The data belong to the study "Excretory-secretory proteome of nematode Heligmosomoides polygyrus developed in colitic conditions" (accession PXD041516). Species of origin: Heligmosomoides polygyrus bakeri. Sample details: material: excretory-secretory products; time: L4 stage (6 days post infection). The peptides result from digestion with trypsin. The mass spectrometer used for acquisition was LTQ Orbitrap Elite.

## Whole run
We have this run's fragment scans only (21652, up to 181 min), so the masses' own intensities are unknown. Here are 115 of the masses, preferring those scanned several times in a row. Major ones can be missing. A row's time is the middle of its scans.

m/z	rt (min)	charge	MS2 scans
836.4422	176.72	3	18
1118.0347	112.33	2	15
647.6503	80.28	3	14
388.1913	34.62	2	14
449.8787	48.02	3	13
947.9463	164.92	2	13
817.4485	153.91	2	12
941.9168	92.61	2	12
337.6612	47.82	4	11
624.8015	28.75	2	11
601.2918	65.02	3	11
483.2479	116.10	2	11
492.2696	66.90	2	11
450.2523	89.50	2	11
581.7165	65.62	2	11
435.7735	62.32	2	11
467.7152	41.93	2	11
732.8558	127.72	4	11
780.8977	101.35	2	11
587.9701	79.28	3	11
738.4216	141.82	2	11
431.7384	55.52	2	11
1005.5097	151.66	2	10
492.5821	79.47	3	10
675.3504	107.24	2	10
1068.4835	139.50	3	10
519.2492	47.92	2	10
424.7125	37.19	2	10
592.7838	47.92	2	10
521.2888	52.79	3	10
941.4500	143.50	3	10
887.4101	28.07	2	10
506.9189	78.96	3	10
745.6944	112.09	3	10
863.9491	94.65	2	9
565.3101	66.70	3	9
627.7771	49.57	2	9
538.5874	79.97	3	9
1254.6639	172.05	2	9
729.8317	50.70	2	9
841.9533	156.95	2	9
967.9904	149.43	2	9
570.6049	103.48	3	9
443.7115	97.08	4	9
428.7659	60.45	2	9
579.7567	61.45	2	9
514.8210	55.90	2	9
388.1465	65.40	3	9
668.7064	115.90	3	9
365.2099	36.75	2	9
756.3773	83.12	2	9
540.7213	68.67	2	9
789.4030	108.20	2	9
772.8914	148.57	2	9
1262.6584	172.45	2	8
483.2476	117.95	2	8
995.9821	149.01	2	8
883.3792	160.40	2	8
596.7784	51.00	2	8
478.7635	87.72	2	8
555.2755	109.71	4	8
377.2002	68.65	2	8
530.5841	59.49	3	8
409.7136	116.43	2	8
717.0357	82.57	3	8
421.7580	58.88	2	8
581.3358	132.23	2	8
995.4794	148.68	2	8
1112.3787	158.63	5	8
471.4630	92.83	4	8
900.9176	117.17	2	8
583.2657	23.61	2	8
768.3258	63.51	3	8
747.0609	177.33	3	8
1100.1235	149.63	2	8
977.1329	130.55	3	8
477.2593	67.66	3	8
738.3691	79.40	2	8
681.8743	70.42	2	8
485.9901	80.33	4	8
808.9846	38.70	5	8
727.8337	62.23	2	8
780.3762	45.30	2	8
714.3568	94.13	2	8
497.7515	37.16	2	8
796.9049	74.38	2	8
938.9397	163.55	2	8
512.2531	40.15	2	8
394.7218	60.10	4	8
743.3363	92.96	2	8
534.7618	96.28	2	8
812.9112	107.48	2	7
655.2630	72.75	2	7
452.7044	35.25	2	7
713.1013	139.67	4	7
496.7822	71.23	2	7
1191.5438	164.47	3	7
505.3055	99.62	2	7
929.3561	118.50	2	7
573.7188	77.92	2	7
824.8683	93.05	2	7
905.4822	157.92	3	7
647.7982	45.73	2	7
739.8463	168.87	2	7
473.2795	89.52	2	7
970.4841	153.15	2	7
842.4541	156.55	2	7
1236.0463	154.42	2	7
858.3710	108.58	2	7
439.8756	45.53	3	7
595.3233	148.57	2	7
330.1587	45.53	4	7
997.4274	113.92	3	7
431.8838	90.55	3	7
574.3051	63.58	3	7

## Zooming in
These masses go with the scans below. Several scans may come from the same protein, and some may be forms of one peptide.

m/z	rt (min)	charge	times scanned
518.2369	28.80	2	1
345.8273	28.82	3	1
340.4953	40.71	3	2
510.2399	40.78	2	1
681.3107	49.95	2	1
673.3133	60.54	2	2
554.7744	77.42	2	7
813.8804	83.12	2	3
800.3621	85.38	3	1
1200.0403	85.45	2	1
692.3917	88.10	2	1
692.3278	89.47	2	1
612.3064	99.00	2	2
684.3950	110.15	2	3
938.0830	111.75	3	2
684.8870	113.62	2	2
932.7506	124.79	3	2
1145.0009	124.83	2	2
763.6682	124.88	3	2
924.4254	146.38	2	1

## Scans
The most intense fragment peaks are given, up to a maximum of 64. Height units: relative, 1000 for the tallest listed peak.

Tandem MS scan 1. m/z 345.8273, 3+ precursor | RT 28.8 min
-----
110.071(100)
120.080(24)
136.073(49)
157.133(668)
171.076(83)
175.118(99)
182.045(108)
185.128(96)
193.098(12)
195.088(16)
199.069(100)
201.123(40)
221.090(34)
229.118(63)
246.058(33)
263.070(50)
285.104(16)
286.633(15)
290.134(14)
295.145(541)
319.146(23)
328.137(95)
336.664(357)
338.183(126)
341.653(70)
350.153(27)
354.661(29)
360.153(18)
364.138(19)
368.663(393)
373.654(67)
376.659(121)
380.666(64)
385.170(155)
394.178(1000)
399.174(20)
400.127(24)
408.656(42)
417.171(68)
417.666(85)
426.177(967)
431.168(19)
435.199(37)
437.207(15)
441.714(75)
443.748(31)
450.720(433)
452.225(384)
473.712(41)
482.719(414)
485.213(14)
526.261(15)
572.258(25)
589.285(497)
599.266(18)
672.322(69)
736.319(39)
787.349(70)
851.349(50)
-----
Annotated peaks:
y1+ +R 175.12
y2+ +Y 338.18
y3+ +N 452.23
y4+ +H 589.29
y4++ 295.15
y5+ +M[Oxidation] 736.32
y5++ 368.66
y6+ +D 851.35
y6++ 426.18
y7++ +L 482.72
b2+ +AL 185.13
y3-NH3+ 435.20
y4-NH3+ 572.26
y4-NH3++ 286.63
y5-CH4SO+ 672.32
y5-CH4SO++ 336.66
y5-NH3++ 360.15
y6-CH4SO+ 787.35
y6-CH4SO++ 394.18
y6-H2O++ 417.17
y6-NH3++ 417.67
y7-CH4SO++ 450.72
y7-H2O++ 473.71
a2+ 157.13
internal LD-CO 201.12
internal LD 229.12
internal DM[Oxidation] 263.07
internal M[Oxidation]H 285.10
internal DM[Oxidation]H 400.13
H immonium 110.07
Y immonium 136.07
Candidate: ALDM[Oxidation]HNYR
Match probability: 0.90
Runners-up: AIDM[Oxidation]HNYR - 0.10

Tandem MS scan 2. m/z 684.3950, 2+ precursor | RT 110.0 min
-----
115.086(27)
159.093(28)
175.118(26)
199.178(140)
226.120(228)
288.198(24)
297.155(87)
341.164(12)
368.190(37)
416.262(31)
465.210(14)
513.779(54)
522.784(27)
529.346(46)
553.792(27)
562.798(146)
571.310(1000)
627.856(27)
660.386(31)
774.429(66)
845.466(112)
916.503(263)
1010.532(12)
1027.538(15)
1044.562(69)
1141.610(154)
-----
Annotated peaks:
y1+ +R 175.12
y3+ +QL 416.26
y4+ +L 529.35
y5+ +M 660.39
y6+ +N 774.43
y7+ +A 845.47
y8+ +A 916.50
y9+ +Q 1044.56
y9++ 522.78
y10+ +P 1141.61
y10++ 571.31
y11++ +L 627.86
y9-NH3+ 1027.54
y10-NH3++ 562.80
a2+ 199.18
internal PQ 226.12
internal PQA 297.16
internal PQAA 368.19
Candidate: LLPQAANMLQLR
Match probability: 0.99

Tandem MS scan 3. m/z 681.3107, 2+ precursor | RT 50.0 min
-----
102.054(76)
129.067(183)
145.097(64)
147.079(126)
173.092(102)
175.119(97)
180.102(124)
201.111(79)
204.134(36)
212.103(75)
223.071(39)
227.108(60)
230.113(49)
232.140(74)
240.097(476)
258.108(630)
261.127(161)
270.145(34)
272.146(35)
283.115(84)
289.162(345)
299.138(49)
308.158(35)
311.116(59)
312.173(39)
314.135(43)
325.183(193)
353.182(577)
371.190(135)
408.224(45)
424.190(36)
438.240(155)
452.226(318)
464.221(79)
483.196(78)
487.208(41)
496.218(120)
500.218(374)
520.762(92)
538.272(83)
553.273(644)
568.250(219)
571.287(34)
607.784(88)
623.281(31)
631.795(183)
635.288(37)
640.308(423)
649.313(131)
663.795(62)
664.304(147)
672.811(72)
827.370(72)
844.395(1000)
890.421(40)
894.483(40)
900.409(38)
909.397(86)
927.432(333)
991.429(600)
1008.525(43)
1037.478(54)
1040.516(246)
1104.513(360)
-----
Annotated peaks:
y1+ +R 175.12
y2+ +G 232.14
y3+ +G 289.16
y4+ +Y 452.23
y5+ +T 553.27
y7+ +YQ 844.40
y8+ +M[Oxidation] 991.43
y8++ 496.22
y9+ +I 1104.51
b2+ +EQ 258.11
b3+ +I 371.19
y6-NH3+ 664.30
y7-NH3+ 827.37
y8-CH4SO+ 927.43
y8-CH4SO++ 464.22
y8-H2O++ 487.21
y9-CH4SO+ 1040.52
y10-H2O++ 607.78
b2-H2O+ 240.10
b3-H2O+ 353.18
b4-H2O+ 500.22
a1+ 102.05
a2+ 230.11
precursor-CH4SO++ 649.31
internal IM[Oxidation] 261.13
internal IM[Oxidation]Y 424.19
Candidate: EQIM[Oxidation]YQTYGGR
Match probability: 0.99

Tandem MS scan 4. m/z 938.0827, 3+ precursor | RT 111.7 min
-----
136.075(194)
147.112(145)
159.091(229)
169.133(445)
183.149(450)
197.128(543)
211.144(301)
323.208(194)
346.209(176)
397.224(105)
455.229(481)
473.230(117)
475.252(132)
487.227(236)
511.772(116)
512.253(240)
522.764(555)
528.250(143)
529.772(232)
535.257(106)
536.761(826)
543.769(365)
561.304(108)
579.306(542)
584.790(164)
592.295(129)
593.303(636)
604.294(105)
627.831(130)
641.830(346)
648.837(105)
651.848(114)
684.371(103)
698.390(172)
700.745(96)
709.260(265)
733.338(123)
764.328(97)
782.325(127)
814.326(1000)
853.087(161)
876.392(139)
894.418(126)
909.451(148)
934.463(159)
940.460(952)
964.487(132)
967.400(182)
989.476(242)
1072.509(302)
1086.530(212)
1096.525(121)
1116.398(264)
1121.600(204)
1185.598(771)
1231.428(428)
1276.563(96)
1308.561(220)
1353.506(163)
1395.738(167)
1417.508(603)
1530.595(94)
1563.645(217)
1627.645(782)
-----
Annotated peaks:
y1+ +K 147.11
y3+ +AQ 346.21
y4+ +E 475.25
y5+ +E 604.29
y6+ +E 733.34
y8+ +SM[Oxidation] 967.40
y9+ +C[Methylthio] 1116.40
y10+ +D 1231.43
y11+ +W 1417.51
y11++ 709.26
y12+ +I 1530.60
y13+ +P 1627.65
y13++ 814.33
y21++ 1308.56
b2+ +VP 197.13
b8+ 909.45
b8++ 455.23
b9+ +Y 1072.51
b9++ 536.76
b10+ +L 1185.60
b10++ 593.30
b11++ +P 641.83
b12+ +I 1395.74
y11-CH4SO+ 1353.51
y11-NH3++ 700.75
y13-CH4SO+ 1563.65
y13-CH4SO++ 782.33
y21-CH4SO++ 1276.56
b9-NH3++ 528.25
b10-CH4SO+ 1121.60
b10-NH3++ 584.79
a2+ 169.13
internal LP-CO 183.15
internal LP 211.14
internal PPK 323.21
internal PIW 397.22
internal PIWD 512.25
internal PENM[Oxidation]YL 764.33
Y immonium 136.08
W immonium 159.09
Candidate: VPPKPENM[Oxidation]YLPIWDC[Methylthio]SM[Oxidation]EEEAQK
Match probability: 0.99

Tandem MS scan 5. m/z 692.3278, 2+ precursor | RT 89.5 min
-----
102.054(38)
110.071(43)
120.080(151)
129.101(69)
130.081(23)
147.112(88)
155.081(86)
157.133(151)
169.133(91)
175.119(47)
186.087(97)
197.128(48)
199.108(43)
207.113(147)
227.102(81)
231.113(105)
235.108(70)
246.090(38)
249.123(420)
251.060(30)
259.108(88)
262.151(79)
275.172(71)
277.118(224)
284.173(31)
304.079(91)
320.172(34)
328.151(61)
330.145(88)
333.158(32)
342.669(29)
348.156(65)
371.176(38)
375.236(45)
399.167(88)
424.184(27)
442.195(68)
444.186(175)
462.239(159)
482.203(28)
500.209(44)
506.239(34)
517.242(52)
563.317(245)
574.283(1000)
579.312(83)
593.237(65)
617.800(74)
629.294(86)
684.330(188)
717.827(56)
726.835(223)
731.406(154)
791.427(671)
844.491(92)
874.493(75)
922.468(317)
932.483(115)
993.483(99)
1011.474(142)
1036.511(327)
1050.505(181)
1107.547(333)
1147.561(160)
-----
Annotated peaks:
y1+ +R 175.12
y2+ +S 262.15
y3+ +I 375.24
y5+ +TS 563.32
y7+ +VQ[Deamidated] 791.43
y8+ +M 922.47
y9+ +N 1036.51
y10+ +A 1107.55
b2+ +EF 277.12
b3+ +A 348.16
b5+ +NM 593.24
b2-H2O+ 259.11
b3-H2O+ 330.15
b4-H2O+ 444.19
a1+ 102.05
a2+ 249.12
internal AN 186.09
internal NM 246.09
internal FAN 333.16
F immonium 120.08
Candidate: EFANMVQ[Deamidated]TSISR
Match probability: 0.90

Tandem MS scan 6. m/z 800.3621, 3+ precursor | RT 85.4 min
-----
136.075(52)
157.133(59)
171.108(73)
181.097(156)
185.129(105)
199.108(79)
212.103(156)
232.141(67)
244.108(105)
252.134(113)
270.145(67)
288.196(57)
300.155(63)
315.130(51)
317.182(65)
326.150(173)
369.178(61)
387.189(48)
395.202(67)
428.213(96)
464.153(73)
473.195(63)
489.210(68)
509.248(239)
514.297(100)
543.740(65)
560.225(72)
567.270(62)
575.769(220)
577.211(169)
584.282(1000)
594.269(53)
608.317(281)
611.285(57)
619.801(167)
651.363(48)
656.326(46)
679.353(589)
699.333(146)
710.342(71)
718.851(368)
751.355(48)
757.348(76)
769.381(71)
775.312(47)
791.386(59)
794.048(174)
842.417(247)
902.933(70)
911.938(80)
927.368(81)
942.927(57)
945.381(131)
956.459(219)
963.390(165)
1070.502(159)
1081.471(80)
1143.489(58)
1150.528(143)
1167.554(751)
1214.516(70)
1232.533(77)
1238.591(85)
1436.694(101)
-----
Annotated peaks:
y2+ +GR 232.14
y3+ +Y 395.20
y4+ +N 509.25
y5+ +V 608.32
y6+ +A 679.35
y7+ +Y 842.42
y8+ +N 956.46
y9+ +N 1070.50
y10+ +P 1167.55
y10++ 584.28
y11+ +A 1238.59
y11++ 619.80
y13+ +PT 1436.69
y13++ 718.85
y14++ +T 769.38
y17++ +PTS 911.94
b2+ +LA 185.13
b3+ +D 300.16
b4+ +Q 428.21
b5+ +C[Methylthio] 577.21
b7+ +PT 775.31
b9+ +ST 963.39
b12+ +PTA 1232.53
y10-NH3+ 1150.53
y10-NH3++ 575.77
y11-NH3++ 611.29
y13-NH3++ 710.34
y17-H2O++ 902.93
b9-H2O+ 945.38
b12-H2O+ 1214.52
a2+ 157.13
internal PT-H2O 181.10
internal PT 199.11
internal PN 212.10
internal PTA-H2O 252.13
internal PTA 270.15
internal ADQ 315.13
internal PTST 387.19
internal PNNY 489.21
Y immonium 136.08
Candidate: LADQC[Methylthio]PTSTPTAPNNYAVNYGR
Match probability: 0.99

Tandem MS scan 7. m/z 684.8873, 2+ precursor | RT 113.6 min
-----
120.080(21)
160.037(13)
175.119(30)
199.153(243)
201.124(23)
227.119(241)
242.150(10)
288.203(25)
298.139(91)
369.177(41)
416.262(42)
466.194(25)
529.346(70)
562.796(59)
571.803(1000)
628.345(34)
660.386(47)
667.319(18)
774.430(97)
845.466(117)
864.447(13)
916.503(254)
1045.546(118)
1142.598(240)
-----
Against scan 2, the neutral mass is about 0.98 Da heavier. Shared peaks include that scan's y1+, y3+, y4+, y5+, y6+, y7+ and y8+. Shifted by that mass, divided by the ion's charge: scan 2's y9+ to 1045.55, y10+ to 1142.60, y10++ to 571.80, y11++ to 628.35.
Annotated peaks:
y1+ +R 175.12
y2+ +L 288.20
y3+ +Q 416.26
y4+ +L 529.35
y5+ +M 660.39
y6+ +N 774.43
y7+ +A 845.47
y8+ +A 916.50
y9+ +Q[Deamidated] 1045.55
y10+ +P 1142.60
y10++ 571.80
y11++ +L 628.35
internal LQ 242.15
internal PQ[Deamidated]A 298.14
internal PQ[Deamidated]AA 369.18
Candidate: LLPQ[Deamidated]AANMLQLR
Match probability: 0.99

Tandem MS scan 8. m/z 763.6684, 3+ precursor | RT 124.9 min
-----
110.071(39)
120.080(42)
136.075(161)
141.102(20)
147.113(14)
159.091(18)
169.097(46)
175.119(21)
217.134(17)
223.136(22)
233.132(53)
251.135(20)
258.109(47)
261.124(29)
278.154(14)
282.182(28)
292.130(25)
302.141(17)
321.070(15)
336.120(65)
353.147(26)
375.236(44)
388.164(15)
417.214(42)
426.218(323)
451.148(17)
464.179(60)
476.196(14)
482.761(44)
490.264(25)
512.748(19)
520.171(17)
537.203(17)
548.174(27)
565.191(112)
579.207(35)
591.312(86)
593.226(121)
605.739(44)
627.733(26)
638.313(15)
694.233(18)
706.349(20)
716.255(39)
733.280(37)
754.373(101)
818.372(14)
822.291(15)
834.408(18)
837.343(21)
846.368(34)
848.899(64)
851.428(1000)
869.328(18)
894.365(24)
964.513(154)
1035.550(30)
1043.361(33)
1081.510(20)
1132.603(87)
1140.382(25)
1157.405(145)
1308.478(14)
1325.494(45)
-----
Annotated peaks:
y1+ +R 175.12
y3+ +VT 375.24
y4+ +D 490.26
y5+ +T 591.31
y6+ +Y 754.37
y7+ +P 851.43
y7++ 426.22
y8+ +L 964.51
y8++ 482.76
y9+ +A 1035.55
y10+ +P 1132.60
y15++ 848.90
b3+ +DGY 336.12
b4+ +Q 464.18
b5+ +E 593.23
b7+ +PF 837.34
b8+ +G 894.37
b9+ +C[Methylthio] 1043.36
b10+ +N 1157.41
b12+ +PA 1325.49
y7-NH3+ 834.41
y7-H2O++ 417.21
b10-NH3+ 1140.38
b12-NH3+ 1308.48
internal PA-CO 141.10
internal PA 169.10
internal QE 258.11
internal PY 261.12
internal PAL 282.18
internal YQ 292.13
internal GC[Methylthio]N 321.07
internal PFGC[Methylthio] 451.15
internal PFGC[Methylthio]N 565.19
F immonium 120.08
Y immonium 136.08
Candidate: DGYQEPFGC[Methylthio]NPALPYTDVTR
Match probability: 0.99

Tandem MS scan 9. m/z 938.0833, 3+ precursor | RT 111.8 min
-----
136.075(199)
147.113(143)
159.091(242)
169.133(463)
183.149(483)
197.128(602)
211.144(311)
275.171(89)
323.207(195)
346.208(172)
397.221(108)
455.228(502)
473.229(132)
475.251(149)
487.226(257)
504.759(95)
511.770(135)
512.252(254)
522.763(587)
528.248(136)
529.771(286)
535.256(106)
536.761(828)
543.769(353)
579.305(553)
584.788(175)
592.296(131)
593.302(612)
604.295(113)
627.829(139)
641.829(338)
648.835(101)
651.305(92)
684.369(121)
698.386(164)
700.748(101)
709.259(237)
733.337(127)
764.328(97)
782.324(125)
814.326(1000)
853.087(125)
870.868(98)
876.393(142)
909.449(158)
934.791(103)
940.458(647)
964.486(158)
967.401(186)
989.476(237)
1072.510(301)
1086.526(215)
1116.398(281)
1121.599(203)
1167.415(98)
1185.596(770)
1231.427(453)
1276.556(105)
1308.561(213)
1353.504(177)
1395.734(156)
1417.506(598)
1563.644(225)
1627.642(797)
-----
Same precursor as scan 4 and at about the same time. Recurring here: scan 4's y8+, y9+, y10+, y11+, y11++, y13+, y13++ and y21++.
Annotated peaks:
y1+ +K 147.11
y2+ +Q 275.17
y3+ +A 346.21
y4+ +E 475.25
y5+ +E 604.30
y6+ +E 733.34
y8+ +SM[Oxidation] 967.40
y9+ +C[Methylthio] 1116.40
y10+ +D 1231.43
y11+ +W 1417.51
y11++ 709.26
y13+ +PI 1627.64
y13++ 814.33
y14++ +L 870.87
y21++ 1308.56
b2+ +VP 197.13
b8+ 909.45
b8++ 455.23
b9+ +Y 1072.51
b9++ 536.76
b10+ +L 1185.60
b10++ 593.30
b11++ +P 641.83
b12+ +I 1395.73
y11-CH4SO+ 1353.50
y11-NH3++ 700.75
y13-CH4SO+ 1563.64
y13-CH4SO++ 782.32
y21-CH4SO++ 1276.56
b9-NH3++ 528.25
b10-CH4SO+ 1121.60
b10-NH3++ 584.79
a2+ 169.13
internal LP-CO 183.15
internal LP 211.14
internal PPK 323.21
internal PIW 397.22
internal PIWD 512.25
internal PENM[Oxidation]YL 764.33
Y immonium 136.08
W immonium 159.09
Candidate: VPPKPENM[Oxidation]YLPIWDC[Methylthio]SM[Oxidation]EEEAQK
Match probability: 0.99

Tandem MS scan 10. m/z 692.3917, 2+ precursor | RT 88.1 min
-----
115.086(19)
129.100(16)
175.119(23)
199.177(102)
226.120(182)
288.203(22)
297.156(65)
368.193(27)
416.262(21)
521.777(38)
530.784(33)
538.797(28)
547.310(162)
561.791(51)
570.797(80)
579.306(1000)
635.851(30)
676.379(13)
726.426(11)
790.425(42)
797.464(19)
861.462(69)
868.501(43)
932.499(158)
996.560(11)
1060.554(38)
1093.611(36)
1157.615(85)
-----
Against scan 2, the neutral mass is about 15.99 Da heavier. Shared peaks include that scan's y1+ and y3+. Moved by the same mass: scan 2's y5+ to 676.38, y6+ to 790.43, y7+ to 861.46, y8+ to 932.50, y9+ to 1060.55.
Annotated peaks:
y1+ +R 175.12
y2+ +L 288.20
y3+ +Q 416.26
y5+ +M[Oxidation]L 676.38
y6+ +N 790.43
y7+ +A 861.46
y8+ +A 932.50
y9+ +Q 1060.55
y9++ 530.78
y10+ +P 1157.62
y10++ 579.31
y11++ +L 635.85
y6-CH4SO+ 726.43
y7-CH4SO+ 797.46
y8-CH4SO+ 868.50
y9-CH4SO+ 996.56
y10-CH4SO+ 1093.61
y10-CH4SO++ 547.31
y10-NH3++ 570.80
internal PQ 226.12
internal PQA 297.16
internal PQAA 368.19
Candidate: LLPQAANM[Oxidation]LQLR
Match probability: 0.99

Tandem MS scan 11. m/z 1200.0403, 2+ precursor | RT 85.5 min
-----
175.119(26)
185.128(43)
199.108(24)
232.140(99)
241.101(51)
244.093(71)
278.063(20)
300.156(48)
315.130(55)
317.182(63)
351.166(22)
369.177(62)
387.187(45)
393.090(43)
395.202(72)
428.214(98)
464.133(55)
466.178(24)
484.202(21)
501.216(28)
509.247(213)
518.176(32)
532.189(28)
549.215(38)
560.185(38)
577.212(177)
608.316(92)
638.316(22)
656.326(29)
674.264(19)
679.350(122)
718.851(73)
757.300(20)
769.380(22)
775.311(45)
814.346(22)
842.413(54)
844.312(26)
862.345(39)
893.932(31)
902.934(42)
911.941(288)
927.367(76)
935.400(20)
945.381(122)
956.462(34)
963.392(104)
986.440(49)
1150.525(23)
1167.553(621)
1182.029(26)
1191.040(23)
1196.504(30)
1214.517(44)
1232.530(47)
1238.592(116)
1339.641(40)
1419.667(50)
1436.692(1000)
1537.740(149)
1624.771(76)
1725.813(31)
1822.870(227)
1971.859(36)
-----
Same neutral mass as scan 6, in a different charge state and at about the same time. Recurring here: that scan's y7+, y8+, y10+, y11+, y13+, y13++, y14++ and y17++.
Annotated peaks:
y1+ +R 175.12
y2+ +G 232.14
y3+ +Y 395.20
y4+ +N 509.25
y5+ +V 608.32
y6+ +A 679.35
y7+ +Y 842.41
y8+ +N 956.46
y10+ +PN 1167.55
y11+ +A 1238.59
y12+ +T 1339.64
y13+ +P 1436.69
y13++ 718.85
y14+ +T 1537.74
y14++ 769.38
y15+ +S 1624.77
y16+ +T 1725.81
y17+ +P 1822.87
y17++ 911.94
y18+ +C[Methylthio] 1971.86
y18++ 986.44
b2+ +LA 185.13
b3+ +D 300.16
b4+ +Q 428.21
b5+ +C[Methylthio] 577.21
b6+ +P 674.26
b7+ +T 775.31
b8+ +S 862.35
b9+ +T 963.39
b12+ +PTA 1232.53
y10-NH3+ 1150.53
y13-NH3+ 1419.67
y17-H2O++ 902.93
b5-NH3+ 560.19
b7-H2O+ 757.30
b9-H2O+ 945.38
b12-H2O+ 1214.52
a5+ 549.22
a9+ 935.40
precursor-H2O++ 1191.04
internal PT 199.11
internal DQ 244.09
internal QC[Methylthio] 278.06
internal ADQ 315.13
internal PTST 387.19
internal DQC[Methylthio] 393.09
Candidate: LADQC[Methylthio]PTSTPTAPNNYAVNYGR
Match probability: 0.99

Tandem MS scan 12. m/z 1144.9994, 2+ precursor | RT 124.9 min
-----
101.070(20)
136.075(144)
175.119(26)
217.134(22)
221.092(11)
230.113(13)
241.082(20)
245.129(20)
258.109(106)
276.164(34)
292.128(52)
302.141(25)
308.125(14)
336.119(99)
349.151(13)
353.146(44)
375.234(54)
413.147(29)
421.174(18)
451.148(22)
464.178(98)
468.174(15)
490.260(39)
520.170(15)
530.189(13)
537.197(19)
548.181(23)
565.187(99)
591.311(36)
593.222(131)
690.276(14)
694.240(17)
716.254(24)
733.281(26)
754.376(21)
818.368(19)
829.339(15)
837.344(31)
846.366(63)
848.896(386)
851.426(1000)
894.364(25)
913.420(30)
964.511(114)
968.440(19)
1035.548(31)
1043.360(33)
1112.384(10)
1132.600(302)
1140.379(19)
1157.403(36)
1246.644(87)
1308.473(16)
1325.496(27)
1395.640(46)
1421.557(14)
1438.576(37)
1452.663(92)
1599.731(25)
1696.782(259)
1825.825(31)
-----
Same neutral mass as scan 8, at another charge and at about the same time. Recurring here: that scan's y4+, y5+, y6+, y7+, y8+, y9+, y10+ and y15++.
Annotated peaks:
y1+ +R 175.12
y2+ +T 276.16
y3+ +V 375.23
y4+ +D 490.26
y5+ +T 591.31
y6+ +Y 754.38
y7+ +P 851.43
y8+ +L 964.51
y9+ +A 1035.55
y10+ +P 1132.60
y11+ +N 1246.64
y12+ +C[Methylthio] 1395.64
y13+ +G 1452.66
y14+ +F 1599.73
y15+ +P 1696.78
y15++ 848.90
y16+ +E 1825.83
y16++ 913.42
b3+ +DGY 336.12
b4+ +Q 464.18
b5+ +E 593.22
b6+ +P 690.28
b7+ +F 837.34
b8+ +G 894.36
b9+ +C[Methylthio] 1043.36
b10+ +N 1157.40
b12+ +PA 1325.50
b13+ +L 1438.58
y17-H2O++ 968.44
b10-NH3+ 1140.38
b12-NH3+ 1308.47
b13-NH3+ 1421.56
a3+ 308.13
internal PF-CO 217.13
internal GY 221.09
internal QE-CO 230.11
internal PF 245.13
internal QE 258.11
internal YQ 292.13
internal GYQ 349.15
internal YQE 421.17
internal PFGC[Methylthio] 451.15
internal PFGC[Methylthio]N 565.19
Q immonium 101.07
Y immonium 136.08
Candidate: DGYQEPFGC[Methylthio]NPALPYTDVTR
Match probability: 0.99

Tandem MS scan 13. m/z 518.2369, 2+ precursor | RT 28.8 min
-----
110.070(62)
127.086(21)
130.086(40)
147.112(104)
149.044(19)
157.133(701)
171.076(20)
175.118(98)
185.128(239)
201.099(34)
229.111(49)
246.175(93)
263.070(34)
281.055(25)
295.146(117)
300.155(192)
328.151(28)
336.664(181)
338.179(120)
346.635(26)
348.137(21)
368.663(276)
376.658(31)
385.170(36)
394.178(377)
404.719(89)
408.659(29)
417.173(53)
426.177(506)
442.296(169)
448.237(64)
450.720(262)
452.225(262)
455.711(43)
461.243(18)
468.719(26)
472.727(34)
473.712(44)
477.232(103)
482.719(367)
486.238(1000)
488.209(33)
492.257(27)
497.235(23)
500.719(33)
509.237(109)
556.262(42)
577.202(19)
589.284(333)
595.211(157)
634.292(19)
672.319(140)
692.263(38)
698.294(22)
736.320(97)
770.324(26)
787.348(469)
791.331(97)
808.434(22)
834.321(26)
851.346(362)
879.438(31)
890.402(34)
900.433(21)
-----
The same neutral mass as scan 1, at another charge and at about the same time. The peaks in common include that scan's y3+, y4+, y4++, y5+, y5++, y6+, y6++ and y7++.
Annotated peaks:
y1+ +R 175.12
y2+ +Y 338.18
y3+ +N 452.23
y4+ +H 589.28
y4++ 295.15
y5+ +M[Oxidation] 736.32
y5++ 368.66
y6+ +D 851.35
y6++ 426.18
y7++ +L 482.72
b2+ +AL 185.13
b3+ +D 300.16
b6+ +M[Oxidation]HN 698.29
y5-CH4SO+ 672.32
y5-CH4SO++ 336.66
y6-CH4SO+ 787.35
y6-NH3+ 834.32
y6-CH4SO++ 394.18
y6-H2O++ 417.17
y7-CH4SO+ 900.43
y7-CH4SO++ 450.72
y7-H2O++ 473.71
b6-CH4SO+ 634.29
a2+ 157.13
precursor-CH4SO++ 486.24
precursor-H2O++ 509.24
internal DM[Oxidation] 263.07
H immonium 110.07
Candidate: ALDM[Oxidation]HNYR
Match probability: 0.90
Runners-up: AIDM[Oxidation]HNYR - 0.10

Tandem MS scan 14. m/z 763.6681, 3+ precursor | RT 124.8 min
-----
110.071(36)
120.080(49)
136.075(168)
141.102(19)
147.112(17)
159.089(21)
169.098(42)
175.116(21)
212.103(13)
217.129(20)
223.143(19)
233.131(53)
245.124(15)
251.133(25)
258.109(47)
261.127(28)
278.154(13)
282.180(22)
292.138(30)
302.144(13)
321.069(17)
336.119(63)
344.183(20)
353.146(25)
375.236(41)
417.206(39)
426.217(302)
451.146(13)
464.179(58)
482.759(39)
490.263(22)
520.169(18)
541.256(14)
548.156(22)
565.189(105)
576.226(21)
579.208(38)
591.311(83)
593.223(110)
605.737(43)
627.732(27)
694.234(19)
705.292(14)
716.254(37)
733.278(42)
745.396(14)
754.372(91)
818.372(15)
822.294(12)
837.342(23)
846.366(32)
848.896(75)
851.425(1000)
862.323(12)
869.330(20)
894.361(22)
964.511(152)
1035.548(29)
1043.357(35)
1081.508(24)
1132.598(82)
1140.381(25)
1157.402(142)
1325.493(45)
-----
Same precursor as scan 8 and at about the same time. Shared peaks include that scan's y6+, y7+, y7++, y8+, y8++, y9+, y10+ and y15++.
Annotated peaks:
y3+ +VTR 375.24
y4+ +D 490.26
y5+ +T 591.31
y6+ +Y 754.37
y7+ +P 851.43
y7++ 426.22
y8+ +L 964.51
y8++ 482.76
y9+ +A 1035.55
y10+ +P 1132.60
y15++ 848.90
b3+ +DGY 336.12
b4+ +Q 464.18
b5+ +E 593.22
b7+ +PF 837.34
b8+ +G 894.36
b9+ +C[Methylthio] 1043.36
b10+ +N 1157.40
b12+ +PA 1325.49
b10-NH3+ 1140.38
internal PA-CO 141.10
internal PA 169.10
internal NP 212.10
internal QE 258.11
internal PAL 282.18
internal GC[Methylthio]N 321.07
internal PFGC[Methylthio] 451.15
internal PFGC[Methylthio]N 565.19
F immonium 120.08
Y immonium 136.08
Candidate: DGYQEPFGC[Methylthio]NPALPYTDVTR
Match probability: 0.99

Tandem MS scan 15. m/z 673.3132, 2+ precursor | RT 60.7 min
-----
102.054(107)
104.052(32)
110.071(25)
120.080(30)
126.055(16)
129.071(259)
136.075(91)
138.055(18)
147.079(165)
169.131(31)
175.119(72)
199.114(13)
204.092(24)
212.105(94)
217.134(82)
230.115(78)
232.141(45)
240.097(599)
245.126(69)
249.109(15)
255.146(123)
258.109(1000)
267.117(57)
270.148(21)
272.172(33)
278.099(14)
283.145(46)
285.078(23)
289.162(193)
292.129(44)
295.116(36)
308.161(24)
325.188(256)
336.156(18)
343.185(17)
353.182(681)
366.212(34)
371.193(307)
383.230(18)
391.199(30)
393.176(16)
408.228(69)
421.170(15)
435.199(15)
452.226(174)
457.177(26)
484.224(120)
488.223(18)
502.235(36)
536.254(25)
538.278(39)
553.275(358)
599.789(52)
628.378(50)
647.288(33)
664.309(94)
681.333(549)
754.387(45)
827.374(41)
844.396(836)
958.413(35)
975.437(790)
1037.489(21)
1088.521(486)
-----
Against scan 3, the neutral mass is about 15.99 Da lighter. Recurring here: scan 3's b2+, b3+, y1+, y2+, y3+, y4+, y5+ and y7+. Shifted by that mass, divided by the ion's charge: scan 3's y8+ to 975.44, y8++ to 488.22, y9+ to 1088.52.
Annotated peaks:
y1+ +R 175.12
y2+ +G 232.14
y3+ +G 289.16
y4+ +Y 452.23
y5+ +T 553.28
y6+ +Q 681.33
y7+ +Y 844.40
y8+ +M 975.44
y8++ 488.22
y9+ +I 1088.52
b2+ +EQ 258.11
b3+ +I 371.19
b4+ +M 502.24
y4-NH3+ 435.20
y7-NH3+ 827.37
y8-NH3+ 958.41
y10-H2O++ 599.79
b2-H2O+ 240.10
b3-H2O+ 353.18
b4-H2O+ 484.22
b5-H2O+ 647.29
a1+ 102.05
a2+ 230.12
precursor-H2O++ 664.31
internal YQ 292.13
internal YQT 393.18
internal QIMY 536.25
M immonium 104.05
Y immonium 136.08
Candidate: EQIMYQTYGGR
Match probability: 0.99

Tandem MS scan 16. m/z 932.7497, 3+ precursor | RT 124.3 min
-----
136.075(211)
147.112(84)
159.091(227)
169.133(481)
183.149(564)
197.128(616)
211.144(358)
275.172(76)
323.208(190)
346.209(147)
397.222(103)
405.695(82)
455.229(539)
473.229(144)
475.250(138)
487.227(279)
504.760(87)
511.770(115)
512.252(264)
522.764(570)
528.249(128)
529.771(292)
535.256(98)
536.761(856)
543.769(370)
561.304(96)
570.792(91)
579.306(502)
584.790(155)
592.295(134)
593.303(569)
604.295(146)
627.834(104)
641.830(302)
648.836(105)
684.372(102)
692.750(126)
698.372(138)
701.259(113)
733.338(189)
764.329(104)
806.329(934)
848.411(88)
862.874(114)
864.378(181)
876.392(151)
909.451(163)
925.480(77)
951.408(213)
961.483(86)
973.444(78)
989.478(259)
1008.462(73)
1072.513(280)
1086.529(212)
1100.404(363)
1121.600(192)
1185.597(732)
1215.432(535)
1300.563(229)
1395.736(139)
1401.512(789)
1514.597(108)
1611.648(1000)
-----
Relative to scan 4, this peptide measures about 16.00 Da lighter. Shared peaks include scan 4's b10++, b11++, b12+, y1+, y3+, y4+, y5+ and y6+. Shifted by that mass, divided by the ion's charge: that scan's y8+ to 951.41, y9+ to 1100.40, y10+ to 1215.43, y11+ to 1401.51, y11++ to 701.26.
Annotated peaks:
y1+ +K 147.11
y2+ +Q 275.17
y3+ +A 346.21
y4+ +E 475.25
y5+ +E 604.30
y6+ +E 733.34
y7+ +M 864.38
y8+ +S 951.41
y9+ +C[Methylthio] 1100.40
y10+ +D 1215.43
y11+ +W 1401.51
y11++ 701.26
y12+ +I 1514.60
y13+ +P 1611.65
y13++ 806.33
y14++ +L 862.87
y21++ 1300.56
b2+ +VP 197.13
b8+ 909.45
b8++ 455.23
b9+ +Y 1072.51
b9++ 536.76
b10+ +L 1185.60
b10++ 593.30
b11++ +P 641.83
b12+ +I 1395.74
b12++ 698.37
y11-NH3++ 692.75
b9-NH3++ 528.25
b10-CH4SO+ 1121.60
b10-NH3++ 584.79
a2+ 169.13
internal LP-CO 183.15
internal LP 211.14
internal PPK 323.21
internal PIW 397.22
internal PIWD 512.25
internal PENM[Oxidation]YL 764.33
Y immonium 136.08
W immonium 159.09
Candidate: VPPKPENM[Oxidation]YLPIWDC[Methylthio]SMEEEAQK
Match probability: 0.99

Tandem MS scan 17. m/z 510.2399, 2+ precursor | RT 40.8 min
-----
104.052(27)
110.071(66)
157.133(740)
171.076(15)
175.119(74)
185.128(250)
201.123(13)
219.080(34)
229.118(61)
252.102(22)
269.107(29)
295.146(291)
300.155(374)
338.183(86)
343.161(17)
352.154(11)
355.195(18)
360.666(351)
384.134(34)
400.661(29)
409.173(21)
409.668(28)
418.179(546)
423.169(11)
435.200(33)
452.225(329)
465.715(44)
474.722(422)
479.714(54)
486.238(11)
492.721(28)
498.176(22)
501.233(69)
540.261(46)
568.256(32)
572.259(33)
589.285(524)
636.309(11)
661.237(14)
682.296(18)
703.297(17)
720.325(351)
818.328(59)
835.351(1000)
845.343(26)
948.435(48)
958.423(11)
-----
Compared with scan 13, this peptide measures about 15.99 Da lighter. Recurring here: scan 13's b2+, b3+, y1+, y2+, y3+, y4+ and y4++. Shifted by that mass, divided by the ion's charge: that scan's b6+ to 682.30, y5+ to 720.33, y5++ to 360.67, y6+ to 835.35, y6++ to 418.18.
Annotated peaks:
y1+ +R 175.12
y2+ +Y 338.18
y3+ +N 452.23
y4+ +H 589.29
y4++ 295.15
y5+ +M 720.33
y5++ 360.67
y6+ +D 835.35
y6++ 418.18
y7+ +L 948.44
y7++ 474.72
b2+ +AL 185.13
b3+ +D 300.16
b5+ +MH 568.26
b6+ +N 682.30
y3-NH3+ 435.20
y4-NH3+ 572.26
y5-NH3+ 703.30
y5-NH3++ 352.15
y6-NH3+ 818.33
y6-H2O++ 409.17
y6-NH3++ 409.67
y7-H2O++ 465.72
a2+ 157.13
a5+ 540.26
precursor-H2O++ 501.23
internal LD-CO 201.12
internal LD 229.12
internal MH 269.11
internal DMH 384.13
internal DMHN 498.18
M immonium 104.05
H immonium 110.07
Candidate: ALDMHNYR
Match probability: 0.90
Runners-up: AIDMHNYR - 0.10

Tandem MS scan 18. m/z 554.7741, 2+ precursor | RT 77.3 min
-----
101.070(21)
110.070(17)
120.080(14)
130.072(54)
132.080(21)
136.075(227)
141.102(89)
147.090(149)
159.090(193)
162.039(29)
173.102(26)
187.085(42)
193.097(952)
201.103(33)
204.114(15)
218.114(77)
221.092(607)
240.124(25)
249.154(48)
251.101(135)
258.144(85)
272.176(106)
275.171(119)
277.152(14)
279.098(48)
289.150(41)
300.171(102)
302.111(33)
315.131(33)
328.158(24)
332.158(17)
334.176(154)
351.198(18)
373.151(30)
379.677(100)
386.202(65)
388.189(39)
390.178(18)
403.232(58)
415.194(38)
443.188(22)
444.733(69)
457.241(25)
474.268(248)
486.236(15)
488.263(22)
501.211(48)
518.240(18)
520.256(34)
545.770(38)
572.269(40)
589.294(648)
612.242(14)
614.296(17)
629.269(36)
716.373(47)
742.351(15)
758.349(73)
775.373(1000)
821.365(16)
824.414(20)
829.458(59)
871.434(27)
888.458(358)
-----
Annotated peaks:
y2+ +QK 275.17
y3+ +Q 403.23
y4+ +A 474.27
y5+ +D 589.29
y6+ +W 775.37
y6++ 388.19
y7+ +L 888.46
y7++ 444.73
b2+ +GY 221.09
b3+ +L 334.18
b4+ +W 520.26
y2-NH3+ 258.14
y3-NH3+ 386.20
y4-NH3+ 457.24
y5-NH3+ 572.27
y6-NH3+ 758.35
y6-NH3++ 379.68
y7-NH3+ 871.43
a2+ 193.10
precursor-H2O++ 545.77
internal LW-CO 272.18
internal LW 300.17
internal DAQ 315.13
internal WDA 373.15
internal DAQQ 443.19
internal LWDA 486.24
internal WDAQ 501.21
Q immonium 101.07
Y immonium 136.08
W immonium 159.09
Candidate: GYLWDAQQK
Match probability: 0.99

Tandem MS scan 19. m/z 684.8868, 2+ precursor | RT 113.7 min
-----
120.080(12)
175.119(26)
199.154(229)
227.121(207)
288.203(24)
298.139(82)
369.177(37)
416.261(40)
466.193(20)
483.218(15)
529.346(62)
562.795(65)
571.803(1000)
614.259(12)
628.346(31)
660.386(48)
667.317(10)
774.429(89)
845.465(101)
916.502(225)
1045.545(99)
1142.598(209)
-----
The same precursor as scan 7 and at about the same time. Shared peaks include scan 7's y5+, y6+, y7+, y8+, y9+, y10+, y10++ and y11++.
Annotated peaks:
y1+ +R 175.12
y2+ +L 288.20
y3+ +Q 416.26
y4+ +L 529.35
y5+ +M 660.39
y6+ +N 774.43
y7+ +A 845.47
y8+ +A 916.50
y9+ +Q[Deamidated] 1045.55
y10+ +P 1142.60
y10++ 571.80
y11++ +L 628.35
internal PQ[Deamidated]A 298.14
internal PQ[Deamidated]AA 369.18
internal PQ[Deamidated]AAN 483.22
internal PQ[Deamidated]AANM 614.26
Candidate: LLPQ[Deamidated]AANMLQLR
Match probability: 0.99

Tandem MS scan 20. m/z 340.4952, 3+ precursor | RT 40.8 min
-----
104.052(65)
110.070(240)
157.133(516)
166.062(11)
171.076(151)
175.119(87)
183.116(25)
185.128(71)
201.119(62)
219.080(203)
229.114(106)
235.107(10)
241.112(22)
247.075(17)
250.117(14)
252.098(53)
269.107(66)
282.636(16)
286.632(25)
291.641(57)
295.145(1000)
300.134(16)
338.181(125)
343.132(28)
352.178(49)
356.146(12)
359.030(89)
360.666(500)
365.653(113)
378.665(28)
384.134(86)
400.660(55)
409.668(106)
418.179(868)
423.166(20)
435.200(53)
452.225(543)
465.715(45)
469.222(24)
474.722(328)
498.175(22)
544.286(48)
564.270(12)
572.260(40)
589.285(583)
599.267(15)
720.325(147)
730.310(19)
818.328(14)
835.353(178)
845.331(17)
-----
Same neutral mass as scan 17, in a different charge state and at about the same time. Recurring here: scan 17's y3+, y4+, y4++, y5+, y5++, y6+, y6++ and y7++.
Annotated peaks:
y1+ +R 175.12
y2+ +Y 338.18
y3+ +N 452.23
y4+ +H 589.29
y4++ 295.15
y5+ +M 720.33
y5++ 360.67
y6+ +D 835.35
y6++ 418.18
y7++ +L 474.72
b2+ +AL 185.13
y3-NH3+ 435.20
y4-NH3+ 572.26
y4-NH3++ 286.63
y6-NH3+ 818.33
y6-NH3++ 409.67
y7-H2O++ 465.72
a2+ 157.13
internal DM-CO 219.08
internal MH-CO 241.11
internal DM 247.08
internal MH 269.11
internal DMH 384.13
internal DMHN 498.18
M immonium 104.05
H immonium 110.07
Candidate: ALDMHNYR
Match probability: 0.90
Runners-up: AIDMHNYR - 0.10

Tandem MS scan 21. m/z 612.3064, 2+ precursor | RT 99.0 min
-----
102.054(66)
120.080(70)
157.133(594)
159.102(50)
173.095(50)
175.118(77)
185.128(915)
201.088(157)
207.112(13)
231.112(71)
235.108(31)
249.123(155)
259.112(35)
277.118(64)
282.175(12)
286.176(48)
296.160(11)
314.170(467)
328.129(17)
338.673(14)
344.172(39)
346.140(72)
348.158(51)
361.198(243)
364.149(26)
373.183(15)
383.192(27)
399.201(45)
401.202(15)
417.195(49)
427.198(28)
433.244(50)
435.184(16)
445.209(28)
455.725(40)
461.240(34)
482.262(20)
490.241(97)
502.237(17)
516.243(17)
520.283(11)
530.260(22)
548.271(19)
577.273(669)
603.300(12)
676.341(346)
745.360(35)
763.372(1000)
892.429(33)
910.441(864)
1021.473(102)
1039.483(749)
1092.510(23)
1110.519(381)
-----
Annotated peaks:
y1+ +R 175.12
y2+ +W 361.20
y3+ +E 490.24
y4+ +S 577.27
y5+ +V 676.34
y5++ 338.67
y6+ +S 763.37
y7+ +F 910.44
y7++ 455.73
y8+ +E 1039.48
y9+ +A 1110.52
b2+ +LA 185.13
b3+ +E 314.17
b4+ +F 461.24
b5+ +S 548.27
y2-NH3+ 344.17
y6-H2O+ 745.36
y6-H2O++ 373.18
y7-H2O+ 892.43
y8-H2O+ 1021.47
y9-H2O+ 1092.51
b3-H2O+ 296.16
b5-H2O+ 530.26
a2+ 157.13
a3+ 286.18
a4+ 433.24
precursor-H2O++ 603.30
internal AE 201.09
internal FS-CO 207.11
internal FS 235.11
internal EF-CO 249.12
internal EF 277.12
internal EFS-H2O 346.14
internal AEF 348.16
internal EFS 364.15
internal AEFS 435.18
E immonium 102.05
F immonium 120.08
Candidate: LAEFSVSEWR
Match probability: 0.99

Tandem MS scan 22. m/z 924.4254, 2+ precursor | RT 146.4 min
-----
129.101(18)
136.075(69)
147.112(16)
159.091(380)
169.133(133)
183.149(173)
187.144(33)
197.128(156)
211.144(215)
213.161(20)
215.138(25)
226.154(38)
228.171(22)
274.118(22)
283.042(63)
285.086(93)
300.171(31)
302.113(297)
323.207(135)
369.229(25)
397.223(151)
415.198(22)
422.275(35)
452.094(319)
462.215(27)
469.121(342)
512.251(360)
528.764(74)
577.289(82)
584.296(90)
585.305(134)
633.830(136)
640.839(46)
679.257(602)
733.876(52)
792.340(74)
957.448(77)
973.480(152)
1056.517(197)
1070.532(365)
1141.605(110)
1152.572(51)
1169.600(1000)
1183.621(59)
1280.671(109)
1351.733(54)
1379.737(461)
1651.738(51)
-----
Annotated peaks:
y2+ +DC[Methylthio] 283.04
y3+ +W 469.12
y5+ +PI 679.26
y6+ +L 792.34
y13+ 1651.74
b2+ +VP 197.13
b4+ +PK 422.28
b9+ 1056.52
b9++ 528.76
b10+ +L 1169.60
b10++ 585.31
b11++ +P 633.83
b12+ +I 1379.74
b10-NH3+ 1152.57
a2+ 169.13
a10+ 1141.61
internal LP-CO 183.15
internal LP 211.14
internal PK 226.15
internal WD-CO 274.12
internal IW 300.17
internal WD 302.11
internal PPK 323.21
internal PIW 397.22
internal IWD 415.20
internal PIWD 512.25
Y immonium 136.08
W immonium 159.09
Candidate: VPPKPENMYLPIWDC[Methylthio]
Match probability: 0.99

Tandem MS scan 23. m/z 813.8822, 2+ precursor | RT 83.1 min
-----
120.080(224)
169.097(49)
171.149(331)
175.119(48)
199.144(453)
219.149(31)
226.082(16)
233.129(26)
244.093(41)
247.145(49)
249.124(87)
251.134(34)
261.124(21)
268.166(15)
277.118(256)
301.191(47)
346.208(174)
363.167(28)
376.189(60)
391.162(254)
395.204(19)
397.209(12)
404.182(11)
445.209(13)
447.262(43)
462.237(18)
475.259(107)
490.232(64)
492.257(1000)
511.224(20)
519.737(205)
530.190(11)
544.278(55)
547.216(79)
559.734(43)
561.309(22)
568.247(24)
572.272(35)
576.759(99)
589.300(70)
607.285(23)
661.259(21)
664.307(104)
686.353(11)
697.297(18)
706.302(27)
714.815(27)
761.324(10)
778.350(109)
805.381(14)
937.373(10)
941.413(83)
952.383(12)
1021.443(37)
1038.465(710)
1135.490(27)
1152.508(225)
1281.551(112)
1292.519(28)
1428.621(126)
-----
Annotated peaks:
y1+ +R 175.12
y3+ +GY 395.20
y4+ +P 492.26
y5+ +D 607.29
y6+ +G 664.31
y7+ +N 778.35
y8+ +Y 941.41
y9+ +P 1038.47
y9++ 519.74
y10+ +N 1152.51
y10++ 576.76
y11+ +E 1281.55
y12+ +F 1428.62
y12++ 714.82
b2+ +VV 199.14
b4+ +FE 475.26
b5+ +N 589.30
b6+ +P 686.35
y7-NH3+ 761.32
y9-NH3+ 1021.44
y9-NH3++ 511.22
y10-NH3++ 568.25
y12-NH3++ 706.30
b5-NH3+ 572.27
a2+ 171.15
a4+ 447.26
internal VF-CO 219.15
internal EN-H2O 226.08
internal PY-CO 233.13
internal EN 244.09
internal VF 247.15
internal FE-CO 249.12
internal PY 261.12
internal FE 277.12
internal VFE 376.19
internal FEN 391.16
internal VFEN 490.23
internal PYNGD 547.22
F immonium 120.08
Candidate: VVFENPYNGDPGYR
Match probability: 0.99

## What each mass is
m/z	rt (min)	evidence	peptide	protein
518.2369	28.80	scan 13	ALDM[Oxidation]HNYR	Venom allergen/ancylostoma secreted protein-like 9 (G4XWX8)
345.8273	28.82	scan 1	ALDM[Oxidation]HNYR	Venom allergen/ancylostoma secreted protein-like 9 (G4XWX8)
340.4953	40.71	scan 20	ALDMHNYR	Venom allergen/ancylostoma secreted protein-like 9 (G4XWX8)
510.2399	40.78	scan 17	ALDMHNYR	Venom allergen/ancylostoma secreted protein-like 9 (G4XWX8)
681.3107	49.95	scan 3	EQIM[Oxidation]YQTYGGR	Venom allergen/ancylostoma secreted protein-like 9 (G4XWX8)
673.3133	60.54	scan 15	EQIMYQTYGGR	Venom allergen/ancylostoma secreted protein-like 9 (G4XWX8)
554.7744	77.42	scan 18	GYLWDAQQK	Venom allergen/ancylostoma secreted protein-like 9 (G4XWX8)
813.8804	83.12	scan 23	VVFENPYNGDPGYR	Venom allergen/ancylostoma secreted protein-like 9 (G4XWX8)
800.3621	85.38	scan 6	LADQC[Methylthio]PTSTPTAPNNYAVNYGR	Venom allergen/ancylostoma secreted protein-like 9 (G4XWX8)
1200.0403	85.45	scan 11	LADQC[Methylthio]PTSTPTAPNNYAVNYGR	Venom allergen/ancylostoma secreted protein-like 9 (G4XWX8)
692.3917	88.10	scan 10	LLPQAANM[Oxidation]LQLR	Venom allergen/ancylostoma secreted protein-like 9 (G4XWX8)
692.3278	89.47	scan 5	EFANMVQ[Deamidated]TSISR	Venom allergen/ancylostoma secreted protein-like 9 (G4XWX8)
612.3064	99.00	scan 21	LAEFSVSEWR	Venom allergen/ancylostoma secreted protein-like 9 (G4XWX8)
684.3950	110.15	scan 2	LLPQAANMLQLR	Venom allergen/ancylostoma secreted protein-like 9 (G4XWX8)
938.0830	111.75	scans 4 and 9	VPPKPENM[Oxidation]YLPIWDC[Methylthio]SM[Oxidation]EEEAQK	Venom allergen/ancylostoma secreted protein-like 9 (G4XWX8)
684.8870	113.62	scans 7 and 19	LLPQ[Deamidated]AANMLQLR	Venom allergen/ancylostoma secreted protein-like 9 (G4XWX8)
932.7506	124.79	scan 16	VPPKPENM[Oxidation]YLPIWDC[Methylthio]SMEEEAQK	Venom allergen/ancylostoma secreted protein-like 9 (G4XWX8)
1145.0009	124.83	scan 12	DGYQEPFGC[Methylthio]NPALPYTDVTR	Venom allergen/ancylostoma secreted protein-like 9 (G4XWX8)
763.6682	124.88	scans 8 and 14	DGYQEPFGC[Methylthio]NPALPYTDVTR	Venom allergen/ancylostoma secreted protein-like 9 (G4XWX8)
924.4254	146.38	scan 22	VPPKPENMYLPIWDC[Methylthio]	Venom allergen/ancylostoma secreted protein-like 9 (G4XWX8)

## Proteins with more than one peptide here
- Scans 1, 2, 3, 4, 5, 6, 7, 8, 9, 10, 11, 12, 13, 14, 15, 16, 17, 18, 19, 20, 21, 22 and 23: 11 peptides of Venom allergen/ancylostoma secreted protein-like 9 (G4XWX8). These scans cover residues 22-52, 58-111, 117-126, 132-157, 258-265 and 281-292 of its 443 residues.